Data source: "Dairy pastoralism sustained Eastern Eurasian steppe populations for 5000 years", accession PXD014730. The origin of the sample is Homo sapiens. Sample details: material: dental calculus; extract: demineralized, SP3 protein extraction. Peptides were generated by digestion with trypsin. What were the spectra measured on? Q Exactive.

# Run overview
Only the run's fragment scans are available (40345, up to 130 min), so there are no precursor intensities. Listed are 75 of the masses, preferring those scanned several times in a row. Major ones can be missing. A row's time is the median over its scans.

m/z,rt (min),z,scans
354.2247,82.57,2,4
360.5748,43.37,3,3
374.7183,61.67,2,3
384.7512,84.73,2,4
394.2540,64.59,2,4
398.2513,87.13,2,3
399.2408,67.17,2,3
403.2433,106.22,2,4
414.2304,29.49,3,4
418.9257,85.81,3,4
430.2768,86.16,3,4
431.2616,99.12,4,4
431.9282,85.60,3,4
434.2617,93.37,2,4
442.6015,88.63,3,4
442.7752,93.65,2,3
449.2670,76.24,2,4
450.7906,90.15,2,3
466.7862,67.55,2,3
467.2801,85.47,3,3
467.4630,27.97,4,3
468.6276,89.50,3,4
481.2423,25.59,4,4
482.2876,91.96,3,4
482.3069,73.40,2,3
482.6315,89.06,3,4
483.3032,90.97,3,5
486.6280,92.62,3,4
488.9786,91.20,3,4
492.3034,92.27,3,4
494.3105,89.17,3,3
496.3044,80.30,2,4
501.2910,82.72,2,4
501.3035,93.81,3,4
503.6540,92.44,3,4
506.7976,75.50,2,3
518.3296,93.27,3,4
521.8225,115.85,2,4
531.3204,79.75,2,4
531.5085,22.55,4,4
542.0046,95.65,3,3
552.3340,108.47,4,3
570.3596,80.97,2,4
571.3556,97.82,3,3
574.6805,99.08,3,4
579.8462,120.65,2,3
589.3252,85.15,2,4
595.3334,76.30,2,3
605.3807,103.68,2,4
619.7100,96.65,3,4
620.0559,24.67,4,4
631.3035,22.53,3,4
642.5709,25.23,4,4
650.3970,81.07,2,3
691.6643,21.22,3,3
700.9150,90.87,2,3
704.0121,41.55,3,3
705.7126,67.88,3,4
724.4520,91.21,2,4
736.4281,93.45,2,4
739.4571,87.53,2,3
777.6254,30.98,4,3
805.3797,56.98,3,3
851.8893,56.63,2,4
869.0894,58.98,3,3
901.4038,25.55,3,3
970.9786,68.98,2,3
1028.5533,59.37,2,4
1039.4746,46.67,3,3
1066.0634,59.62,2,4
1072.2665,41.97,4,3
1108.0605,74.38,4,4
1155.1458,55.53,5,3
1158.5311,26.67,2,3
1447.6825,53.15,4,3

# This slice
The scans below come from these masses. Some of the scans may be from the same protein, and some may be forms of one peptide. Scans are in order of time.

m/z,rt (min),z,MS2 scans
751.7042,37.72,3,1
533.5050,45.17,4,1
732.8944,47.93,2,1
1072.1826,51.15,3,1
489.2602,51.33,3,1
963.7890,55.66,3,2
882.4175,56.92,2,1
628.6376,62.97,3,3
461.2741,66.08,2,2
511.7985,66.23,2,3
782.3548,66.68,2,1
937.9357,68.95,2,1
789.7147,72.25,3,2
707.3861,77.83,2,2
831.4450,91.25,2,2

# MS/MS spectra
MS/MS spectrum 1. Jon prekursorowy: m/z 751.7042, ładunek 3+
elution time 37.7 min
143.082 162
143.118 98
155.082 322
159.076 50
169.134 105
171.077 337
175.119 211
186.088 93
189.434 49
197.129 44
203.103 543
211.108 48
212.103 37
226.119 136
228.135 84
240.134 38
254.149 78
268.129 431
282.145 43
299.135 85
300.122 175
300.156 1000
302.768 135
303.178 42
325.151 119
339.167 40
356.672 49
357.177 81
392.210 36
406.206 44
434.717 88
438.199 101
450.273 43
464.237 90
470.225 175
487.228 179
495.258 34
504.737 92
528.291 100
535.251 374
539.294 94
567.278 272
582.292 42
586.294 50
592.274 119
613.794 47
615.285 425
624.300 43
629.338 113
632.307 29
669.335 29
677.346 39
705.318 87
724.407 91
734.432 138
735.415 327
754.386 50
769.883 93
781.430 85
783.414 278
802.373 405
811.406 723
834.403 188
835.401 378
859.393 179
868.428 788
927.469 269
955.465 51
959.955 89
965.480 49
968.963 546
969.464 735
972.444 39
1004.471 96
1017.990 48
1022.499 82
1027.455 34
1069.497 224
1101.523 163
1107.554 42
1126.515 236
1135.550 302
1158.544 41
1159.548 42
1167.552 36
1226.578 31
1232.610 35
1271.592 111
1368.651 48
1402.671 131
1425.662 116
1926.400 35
Putative IDs: none found

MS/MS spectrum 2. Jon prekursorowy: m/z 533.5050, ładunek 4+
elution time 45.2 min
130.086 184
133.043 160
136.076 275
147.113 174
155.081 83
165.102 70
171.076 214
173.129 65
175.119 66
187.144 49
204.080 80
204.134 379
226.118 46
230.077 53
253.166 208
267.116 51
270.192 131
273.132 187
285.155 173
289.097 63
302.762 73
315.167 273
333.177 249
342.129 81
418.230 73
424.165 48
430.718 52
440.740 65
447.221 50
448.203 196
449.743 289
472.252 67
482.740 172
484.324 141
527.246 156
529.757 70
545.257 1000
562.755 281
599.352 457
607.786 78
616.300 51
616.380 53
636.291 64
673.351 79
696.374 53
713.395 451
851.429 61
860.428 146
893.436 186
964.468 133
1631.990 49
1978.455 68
Putative IDs:
1) IRITDNM(ox)FC(cam)AGYKPDEGK (very high)
Peak assignments:
ion	m/z
y1+	147.113
y2+	204.134
y3+	333.177
y4+	448.203
y5+	545.257
y5++	273.132
y6+	673.351
y8+	893.436
y8++	447.221
y9+	964.468
y9++	482.740
y10++	562.755
y11++	636.291
b2+	270.192
b4+	484.324
b5+	599.352
b6+	713.395
b7+	860.428
b7++	430.718
y1-NH3+	130.086
y3-H2O+	315.167
y5-H2O+	527.246
b2-NH3+	253.166
b6-NH3+	696.374
internal DN	230.077
internal C(cam)AG	289.097
internal PDE	342.129
Imm-C(cam)	133.043
Imm-Y	136.076

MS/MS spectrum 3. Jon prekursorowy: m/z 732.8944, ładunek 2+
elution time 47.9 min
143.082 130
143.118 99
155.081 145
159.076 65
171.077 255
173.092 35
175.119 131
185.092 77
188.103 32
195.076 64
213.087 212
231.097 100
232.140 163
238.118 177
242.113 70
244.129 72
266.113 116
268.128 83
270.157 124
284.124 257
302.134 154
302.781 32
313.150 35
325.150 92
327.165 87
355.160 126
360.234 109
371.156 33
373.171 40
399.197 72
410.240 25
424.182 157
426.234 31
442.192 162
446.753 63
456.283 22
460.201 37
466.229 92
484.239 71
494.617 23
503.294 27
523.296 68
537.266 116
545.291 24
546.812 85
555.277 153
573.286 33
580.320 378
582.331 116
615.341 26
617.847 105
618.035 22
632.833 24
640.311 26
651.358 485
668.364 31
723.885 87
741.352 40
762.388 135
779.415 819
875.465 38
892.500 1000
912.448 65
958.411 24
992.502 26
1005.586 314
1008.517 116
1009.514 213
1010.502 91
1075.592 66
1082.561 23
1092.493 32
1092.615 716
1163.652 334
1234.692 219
Putative IDs:
1) ETAASLLQAGYKGR (very high)
Peak assignments:
ion	m/z
y1+	175.119
y2+	232.140
y3+	360.234
y4+	523.296
y5+	580.320
y6+	651.358
y7+	779.415
y8+	892.500
y8++	446.753
y9+	1005.586
y9++	503.294
y10+	1092.615
y10++	546.812
y11+	1163.652
y11++	582.331
y12+	1234.692
y12++	617.847
y13++	668.364
b2+	231.097
b3+	302.134
b4+	373.171
b5+	460.201
b6+	573.286
y7-NH3+	762.388
y8-NH3+	875.465
y10-NH3+	1075.592
b2-H2O+	213.087
b3-H2O+	284.124
b4-H2O+	355.160
b5-H2O+	442.192
b6-H2O+	555.277
a6+	545.291
prec-H2O++	723.885
internal AA	143.082
internal TA-H2O	155.081
internal AS	159.076
internal TA	173.092
internal TAA	244.129

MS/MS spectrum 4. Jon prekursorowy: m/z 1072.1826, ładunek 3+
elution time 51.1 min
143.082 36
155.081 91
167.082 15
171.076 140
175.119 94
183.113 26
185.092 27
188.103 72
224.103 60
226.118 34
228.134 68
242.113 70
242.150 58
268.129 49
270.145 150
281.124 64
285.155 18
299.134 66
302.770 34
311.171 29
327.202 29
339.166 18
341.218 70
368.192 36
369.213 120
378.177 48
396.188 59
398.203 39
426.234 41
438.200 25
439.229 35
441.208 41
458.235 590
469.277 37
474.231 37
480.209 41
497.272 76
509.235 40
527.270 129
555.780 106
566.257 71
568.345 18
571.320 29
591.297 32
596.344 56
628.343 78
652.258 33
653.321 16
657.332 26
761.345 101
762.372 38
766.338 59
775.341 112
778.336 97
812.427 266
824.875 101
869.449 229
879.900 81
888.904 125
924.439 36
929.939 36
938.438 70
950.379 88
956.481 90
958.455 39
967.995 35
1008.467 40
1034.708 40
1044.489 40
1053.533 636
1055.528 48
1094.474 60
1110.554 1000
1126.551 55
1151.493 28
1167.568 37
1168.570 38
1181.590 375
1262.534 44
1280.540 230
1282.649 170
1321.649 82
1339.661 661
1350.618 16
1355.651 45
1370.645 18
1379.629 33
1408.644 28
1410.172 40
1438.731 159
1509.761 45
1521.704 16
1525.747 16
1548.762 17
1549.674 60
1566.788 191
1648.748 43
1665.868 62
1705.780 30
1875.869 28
Putative IDs: none found

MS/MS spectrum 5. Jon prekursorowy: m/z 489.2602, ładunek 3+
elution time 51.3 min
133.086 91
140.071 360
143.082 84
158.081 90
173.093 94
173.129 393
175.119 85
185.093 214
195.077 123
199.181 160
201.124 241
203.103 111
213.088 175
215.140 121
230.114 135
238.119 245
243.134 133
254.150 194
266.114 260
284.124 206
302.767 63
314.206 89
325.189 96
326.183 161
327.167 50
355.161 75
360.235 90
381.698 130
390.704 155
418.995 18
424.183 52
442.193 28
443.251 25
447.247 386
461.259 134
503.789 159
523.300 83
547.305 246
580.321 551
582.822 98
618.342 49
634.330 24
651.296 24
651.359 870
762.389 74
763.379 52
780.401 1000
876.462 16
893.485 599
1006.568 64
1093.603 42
Relative to scan 3, the neutral mass is about 0.98 Da heavier. Recurring here: scan 3's y1+, y3+, y4+, y5+ and y6+. Moved by the same mass, divided by the ion's charge: scan 3's y7+ to 780.401, y8+ to 893.485, y8++ to 447.247, y9+ to 1006.568, y9++ to 503.789.
Putative IDs:
1) ETAASLLQ(deam)AGYKGR (very high)
Peak assignments:
ion	m/z
y1+	175.119
y3+	360.235
y4+	523.300
y5+	580.321
y6+	651.359
y6++	326.183
y7+	780.401
y7++	390.704
y8+	893.485
y8++	447.247
y9+	1006.568
y9++	503.789
y10+	1093.603
y10++	547.305
y11++	582.822
y12++	618.342
y6-NH3+	634.330
y7-NH3+	763.379
y8-NH3+	876.462
b2-H2O+	213.088
b3-H2O+	284.124
b4-H2O+	355.161
b5-H2O+	442.193
a2+	203.103
internal AA	143.082
internal TA	173.093
internal SL-CO	173.129
internal SL	201.124
internal LQ(deam)-CO	215.140
internal AAS	230.114
internal LQ(deam)	243.134
internal SLL	314.206
internal SLLQ(deam)	443.251

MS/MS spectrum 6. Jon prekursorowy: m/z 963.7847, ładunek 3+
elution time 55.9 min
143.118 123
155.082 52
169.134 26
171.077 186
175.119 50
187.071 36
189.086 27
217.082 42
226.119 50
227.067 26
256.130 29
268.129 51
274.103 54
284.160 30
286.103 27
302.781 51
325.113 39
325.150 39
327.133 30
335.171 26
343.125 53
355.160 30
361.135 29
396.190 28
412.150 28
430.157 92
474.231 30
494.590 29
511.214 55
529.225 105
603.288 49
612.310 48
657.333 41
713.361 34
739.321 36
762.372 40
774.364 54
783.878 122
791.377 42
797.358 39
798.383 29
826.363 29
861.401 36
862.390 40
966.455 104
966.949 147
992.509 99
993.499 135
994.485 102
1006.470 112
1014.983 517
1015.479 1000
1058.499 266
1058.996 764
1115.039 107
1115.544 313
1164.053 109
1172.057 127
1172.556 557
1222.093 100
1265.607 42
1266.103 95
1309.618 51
Putative IDs:
1) SEGSSVNLSPPLEQC(cam)VPDRGQQYQ(deam)GR (very low)
2) SEGSSVNLSPPLEQC(cam)VPDRGQ(deam)QYQGR (very low)
3) SEGSSVNLSPPLEQC(cam)VPDRGQQ(deam)YQGR (very low)
Localization is not certain.
Peak assignments (top candidate):
ion	m/z
y1+	175.119
y10++	603.288
y16++	966.455
y17++	1014.983
y18++	1058.499
y19++	1115.039
y20++	1172.057
b2+	217.082
b3+	274.103
b4+	361.135
b8+	774.364
b9+	861.401
y17-NH3++	1006.470
b4-H2O+	343.125
b5-H2O+	430.157
b6-H2O+	529.225
a2+	189.086
y16++ M+1	966.949
y17++ M+1	1015.479

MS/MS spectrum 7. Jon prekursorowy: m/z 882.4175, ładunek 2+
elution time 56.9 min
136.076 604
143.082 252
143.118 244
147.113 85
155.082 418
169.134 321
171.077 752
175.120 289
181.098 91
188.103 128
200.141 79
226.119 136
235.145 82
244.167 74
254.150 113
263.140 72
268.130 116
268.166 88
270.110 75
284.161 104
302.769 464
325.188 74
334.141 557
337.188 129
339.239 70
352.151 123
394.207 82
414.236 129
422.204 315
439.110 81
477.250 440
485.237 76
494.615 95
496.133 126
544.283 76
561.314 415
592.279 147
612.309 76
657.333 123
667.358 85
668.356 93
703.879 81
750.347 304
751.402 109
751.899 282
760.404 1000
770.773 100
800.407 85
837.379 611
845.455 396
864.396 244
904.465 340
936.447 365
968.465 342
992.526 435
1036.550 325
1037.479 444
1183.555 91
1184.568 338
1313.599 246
Putative IDs:
1) STYVEFTVSGTDC(cam)VAK (high)
Peak assignments:
ion	m/z
y1+	147.113
y4+	477.250
y5+	592.279
y7+	750.347
y8+	837.379
y9+	936.447
y11+	1184.568
y12+	1313.599
b3+	352.151
y2-H2O+	200.141
b2-H2O+	171.077
b3-H2O+	334.141
Imm-Y	136.076

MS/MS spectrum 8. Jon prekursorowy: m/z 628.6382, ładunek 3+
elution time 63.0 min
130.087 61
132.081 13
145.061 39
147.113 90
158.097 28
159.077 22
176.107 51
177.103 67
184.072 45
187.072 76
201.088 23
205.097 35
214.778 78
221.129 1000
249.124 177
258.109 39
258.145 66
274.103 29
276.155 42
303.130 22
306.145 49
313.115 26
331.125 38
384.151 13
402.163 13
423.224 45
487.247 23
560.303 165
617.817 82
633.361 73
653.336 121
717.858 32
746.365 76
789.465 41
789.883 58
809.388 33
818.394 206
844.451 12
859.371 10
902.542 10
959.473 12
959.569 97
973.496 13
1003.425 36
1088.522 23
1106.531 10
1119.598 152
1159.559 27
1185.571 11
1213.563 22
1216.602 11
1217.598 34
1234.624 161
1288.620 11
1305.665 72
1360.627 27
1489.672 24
Putative IDs:
1) TFGSGEADC(cam)GLRPLFEK (very high)
Peak assignments:
ion	m/z
y1+	147.113
y2+	276.155
y3+	423.224
y5+	633.361
y6+	789.465
y7+	902.542
y8+	959.569
y9+	1119.598
y9++	560.303
y10+	1234.624
y10++	617.817
y11+	1305.665
y11++	653.336
y12++	717.858
y13++	746.365
y14++	789.883
y15++	818.394
b2+	249.124
b3+	306.145
y1-NH3+	130.087
y2-H2O+	258.145
y10-NH3+	1217.598
y15-H2O++	809.388
a2+	221.129
internal GS	145.061
internal GE-CO	159.077
internal FG-CO	177.103
internal GE	187.072
internal EA	201.088
internal FG	205.097
internal GEA	258.109
internal SGE	274.103
internal GSGE	331.125
internal C(cam)GLR	487.247

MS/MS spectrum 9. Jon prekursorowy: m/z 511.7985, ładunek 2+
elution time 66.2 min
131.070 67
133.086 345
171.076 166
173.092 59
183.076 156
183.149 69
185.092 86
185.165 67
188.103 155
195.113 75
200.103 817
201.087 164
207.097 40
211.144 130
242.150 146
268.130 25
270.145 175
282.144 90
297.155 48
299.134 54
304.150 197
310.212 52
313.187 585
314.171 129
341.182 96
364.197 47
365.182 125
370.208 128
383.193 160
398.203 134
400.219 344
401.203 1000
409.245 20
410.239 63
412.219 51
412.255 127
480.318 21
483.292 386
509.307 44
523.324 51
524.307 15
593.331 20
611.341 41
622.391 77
Putative IDs:
1) AQLVPLPPST (very high)
Peak assignments:
ion	m/z
y2+	207.097
y3+	304.150
y4+	401.203
y6+	611.341
b2+	200.103
b3+	313.187
b4+	412.255
b5+	509.307
b6+	622.391
y4-H2O+	383.193
y6-H2O+	593.331
b2-NH3+	183.076
internal PL-CO	183.149
internal PS	185.092
internal PP	195.113
internal PL	211.144
internal QL	242.150
internal PPS	282.144
internal LVP	310.212

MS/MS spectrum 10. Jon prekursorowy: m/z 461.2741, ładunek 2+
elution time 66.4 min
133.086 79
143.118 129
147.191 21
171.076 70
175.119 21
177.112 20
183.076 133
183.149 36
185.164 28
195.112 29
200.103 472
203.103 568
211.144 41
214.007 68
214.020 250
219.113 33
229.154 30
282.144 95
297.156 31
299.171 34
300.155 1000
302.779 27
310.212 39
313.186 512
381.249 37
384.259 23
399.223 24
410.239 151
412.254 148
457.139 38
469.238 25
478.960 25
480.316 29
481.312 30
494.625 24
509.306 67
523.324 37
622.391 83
Against scan 9, the neutral mass is about 101.05 Da lighter. Recurring here: scan 9's b2+, b3+, b4+, b5+ and b6+. Shifted by that mass: that scan's y3+ to 203.103 (y2+ here), y4+ to 300.155 (y3+ here).
Putative IDs:
1) AQLVPLPPS (very high)
Peak assignments:
ion	m/z
y2+	203.103
y3+	300.155
b2+	200.103
b3+	313.186
b4+	412.254
b5+	509.306
b6+	622.391
y3-H2O+	282.144
b2-NH3+	183.076
a4+	384.259
a5+	481.312
internal PL-CO	183.149
internal PP	195.112
internal PL	211.144
internal LVP	310.212

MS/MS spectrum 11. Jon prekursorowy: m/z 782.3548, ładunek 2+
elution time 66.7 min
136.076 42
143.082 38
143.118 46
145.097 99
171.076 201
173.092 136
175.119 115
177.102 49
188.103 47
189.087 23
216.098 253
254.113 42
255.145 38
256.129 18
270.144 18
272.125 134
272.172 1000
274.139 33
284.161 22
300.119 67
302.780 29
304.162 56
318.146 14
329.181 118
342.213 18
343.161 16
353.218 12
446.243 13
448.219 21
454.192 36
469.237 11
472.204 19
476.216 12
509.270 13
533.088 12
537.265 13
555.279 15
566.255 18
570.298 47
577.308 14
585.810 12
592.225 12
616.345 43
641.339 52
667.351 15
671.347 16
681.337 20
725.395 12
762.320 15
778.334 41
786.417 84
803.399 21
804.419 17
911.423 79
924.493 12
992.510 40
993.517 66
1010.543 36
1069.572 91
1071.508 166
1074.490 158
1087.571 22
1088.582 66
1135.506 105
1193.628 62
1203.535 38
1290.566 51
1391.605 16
Putative IDs:
1) TATSEYQ(deam)TFFN(deam)PR (very high)
Peak assignments:
ion	m/z
y1+	175.119
y2+	272.172
y5+	681.337
y7+	911.423
y8+	1074.490
y9+	1203.535
y10+	1290.566
y11+	1391.605
b2+	173.092
b3+	274.139
y2-NH3+	255.145
b3-H2O+	256.129
b4-H2O+	343.161
b5-H2O+	472.204
a2+	145.097
internal TS-H2O	171.076
internal TS	189.087
Imm-Y	136.076

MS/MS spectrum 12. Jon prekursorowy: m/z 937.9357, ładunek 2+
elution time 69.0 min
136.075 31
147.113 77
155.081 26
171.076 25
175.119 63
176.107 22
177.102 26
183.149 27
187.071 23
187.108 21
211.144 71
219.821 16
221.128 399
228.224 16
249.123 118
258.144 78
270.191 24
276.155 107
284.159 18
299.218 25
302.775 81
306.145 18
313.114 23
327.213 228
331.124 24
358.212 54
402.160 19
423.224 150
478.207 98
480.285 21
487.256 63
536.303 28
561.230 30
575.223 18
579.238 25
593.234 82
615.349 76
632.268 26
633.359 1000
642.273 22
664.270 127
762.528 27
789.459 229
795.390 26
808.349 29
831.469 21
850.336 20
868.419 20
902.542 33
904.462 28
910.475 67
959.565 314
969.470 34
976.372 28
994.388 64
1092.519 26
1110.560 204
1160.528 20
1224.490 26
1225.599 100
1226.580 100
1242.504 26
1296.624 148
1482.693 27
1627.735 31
Compared with scan 8, this peptide measures about 9.04 Da lighter. The peaks in common include scan 8's b3+, y1+, y2+, y3+, y5+, y6+, y7+ and y8+. Shifted by that mass: that scan's y9+ to 1110.560, y11+ to 1296.624.
Putative IDs:
1) TFGSGEADC(triox)GLRPLFEK (high)
Peak assignments:
ion	m/z
y1+	147.113
y2+	276.155
y3+	423.224
y4+	536.303
y5+	633.359
y6+	789.459
y7+	902.542
y8+	959.565
y8++	480.285
y9+	1110.560
y11+	1296.624
y13+	1482.693
b2+	249.123
b3+	306.145
b6+	579.238
b12+	1242.504
y2-H2O+	258.144
y5-H2O+	615.349
b6-H2O+	561.230
b7-H2O+	632.268
b12-H2O+	1224.490
a2+	221.128
internal PL-CO	183.149
internal GE	187.071
internal PL	211.144
internal LR	270.191
internal GLR	327.213
internal GSGE	331.124
internal PLF	358.212
internal C(triox)GLR	478.207
internal PLFE	487.256

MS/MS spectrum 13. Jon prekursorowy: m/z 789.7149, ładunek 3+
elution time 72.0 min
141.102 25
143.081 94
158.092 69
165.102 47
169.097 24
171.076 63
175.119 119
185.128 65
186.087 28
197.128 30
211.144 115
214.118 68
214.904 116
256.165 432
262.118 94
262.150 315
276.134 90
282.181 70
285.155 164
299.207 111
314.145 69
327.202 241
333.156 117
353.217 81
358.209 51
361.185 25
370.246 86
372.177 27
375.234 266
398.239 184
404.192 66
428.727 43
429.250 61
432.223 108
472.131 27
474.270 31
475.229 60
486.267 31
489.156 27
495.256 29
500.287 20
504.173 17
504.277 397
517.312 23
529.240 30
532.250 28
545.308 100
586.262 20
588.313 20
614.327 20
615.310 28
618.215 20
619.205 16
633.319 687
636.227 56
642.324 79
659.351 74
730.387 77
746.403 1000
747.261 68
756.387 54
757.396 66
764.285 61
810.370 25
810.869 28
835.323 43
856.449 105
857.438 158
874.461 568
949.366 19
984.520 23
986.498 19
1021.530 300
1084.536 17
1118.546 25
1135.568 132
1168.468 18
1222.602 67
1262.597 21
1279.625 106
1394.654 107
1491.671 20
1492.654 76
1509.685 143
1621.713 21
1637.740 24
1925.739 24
Putative IDs:
1) AALAAFNAQN(deam)N(deam)GSNFQLEEISR (high)
Peak assignments:
ion	m/z
y1+	175.119
y2+	262.150
y3+	375.234
y4+	504.277
y5+	633.319
y6+	746.403
y7+	874.461
y8+	1021.530
y9+	1135.568
y10+	1222.602
y11+	1279.625
y12+	1394.654
y13+	1509.685
y14+	1637.740
b2+	143.081
b3+	256.165
b4+	327.202
b5+	398.239
b6+	545.308
b7+	659.351
b8+	730.387
b16+	1621.713
y1-NH3+	158.092
y3-NH3+	358.209
y4-H2O+	486.267
y5-H2O+	615.310
y7-H2O+	856.449
y7-NH3+	857.438
y7-H2O++	428.727
y9-NH3+	1118.546
y11-NH3+	1262.597
y13-H2O+	1491.671
y13-NH3+	1492.654
y14-H2O++	810.370
b7-NH3+	642.324
a4+	299.207
a5+	370.246
a6+	517.312
internal AL	185.128
internal NA	186.087
internal FN	262.118
internal FQ	276.134
internal NAQ	314.145
internal AFN	333.156
internal LEE	372.177
internal AAFN	404.192
y14-H2O++ M+1	810.869

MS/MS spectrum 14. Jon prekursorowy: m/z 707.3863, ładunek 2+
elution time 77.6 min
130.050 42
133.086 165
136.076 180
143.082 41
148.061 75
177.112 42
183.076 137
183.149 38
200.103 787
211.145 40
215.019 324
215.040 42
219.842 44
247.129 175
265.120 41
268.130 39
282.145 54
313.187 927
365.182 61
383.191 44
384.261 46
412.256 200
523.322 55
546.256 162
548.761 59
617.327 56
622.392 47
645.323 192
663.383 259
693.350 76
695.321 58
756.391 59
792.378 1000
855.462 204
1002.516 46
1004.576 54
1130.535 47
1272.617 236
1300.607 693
Against scan 9, the neutral mass is about 391.18 Da heavier. The peaks in common include scan 9's b2+, b3+, b4+ and b6+. Moved by the same mass: that scan's y3+ to 695.321 (y6+ here), y4+ to 792.378 (y7+ here), y6+ to 1002.516 (y9+ here).
Putative IDs:
1) AQLVPLPPSTYVE (very high)
Peak assignments:
ion	m/z
y1+	148.061
y2+	247.129
y6+	695.321
y7+	792.378
y9+	1002.516
b2+	200.103
b3+	313.187
b4+	412.256
b6+	622.392
b10+	1004.576
y1-H2O+	130.050
b2-NH3+	183.076
a4+	384.261
internal PL-CO	183.149
internal PL	211.145
internal TY	265.120
internal PPS	282.145
internal PPST	383.191
internal PPSTY	546.256
internal PPSTYV	645.323
Imm-Y	136.076

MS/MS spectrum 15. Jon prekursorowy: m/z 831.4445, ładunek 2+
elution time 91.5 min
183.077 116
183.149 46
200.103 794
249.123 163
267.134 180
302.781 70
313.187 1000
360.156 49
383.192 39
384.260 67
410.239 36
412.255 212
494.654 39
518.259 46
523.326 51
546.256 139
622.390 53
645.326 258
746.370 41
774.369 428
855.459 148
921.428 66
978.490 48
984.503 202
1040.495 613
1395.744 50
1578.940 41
Compared with scan 14, the neutral mass is about 248.12 Da heavier. The peaks in common include scan 14's b2+, b3+, b4+ and b6+. Shifted by that mass: scan 14's y7+ to 1040.495 (y9+ here).
Putative IDs:
1) AQLVPLPPSTYVEFT (high)
Peak assignments:
ion	m/z
y2+	267.134
y9+	1040.495
b2+	200.103
b3+	313.187
b4+	412.255
b6+	622.390
b13+	1395.744
y2-H2O+	249.123
b2-NH3+	183.077
a4+	384.260
internal PPST	383.192
internal PPSTY	546.256
internal PPSTYV	645.326

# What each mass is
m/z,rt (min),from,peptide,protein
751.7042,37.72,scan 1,not assigned,-
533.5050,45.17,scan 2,IRITDNM(ox)FC(cam)AGYKPDEGK,F2
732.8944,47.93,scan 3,ETAASLLQAGYKGR,F2
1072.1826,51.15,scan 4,not assigned,-
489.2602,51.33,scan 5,ETAASLLQ(deam)AGYKGR,F2
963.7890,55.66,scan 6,SEGSSVNLSPPLEQC(cam)VPDRGQQYQ(deam)GR (only a guess),"F2, if the peptide is right"
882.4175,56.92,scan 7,STYVEFTVSGTDC(cam)VAK,AHSG
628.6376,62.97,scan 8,TFGSGEADC(cam)GLRPLFEK,F2
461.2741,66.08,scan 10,AQLVPLPPS,AHSG
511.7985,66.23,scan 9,AQLVPLPPST,AHSG
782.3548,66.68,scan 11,TATSEYQ(deam)TFFN(deam)PR,F2
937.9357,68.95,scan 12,TFGSGEADC(triox)GLRPLFEK,F2
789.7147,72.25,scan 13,AALAAFNAQN(deam)N(deam)GSNFQLEEISR,AHSG
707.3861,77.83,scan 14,AQLVPLPPSTYVE,AHSG
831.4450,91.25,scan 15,AQLVPLPPSTYVEFT,AHSG

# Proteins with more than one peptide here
- Scans 2, 3, 5, 8, 11 and 12: 4 peptides of Prothrombin (F2, P00734). These scans cover residues 315-344, 487-500 and 542-559 of its 622 residues. Scan 6 may belong here too.
- Scans 7, 9, 10, 13, 14 and 15: 6 peptides of Alpha-2-HS-glycoprotein (AHSG, P02765). These scans cover residues 166-211 of its 367 residues.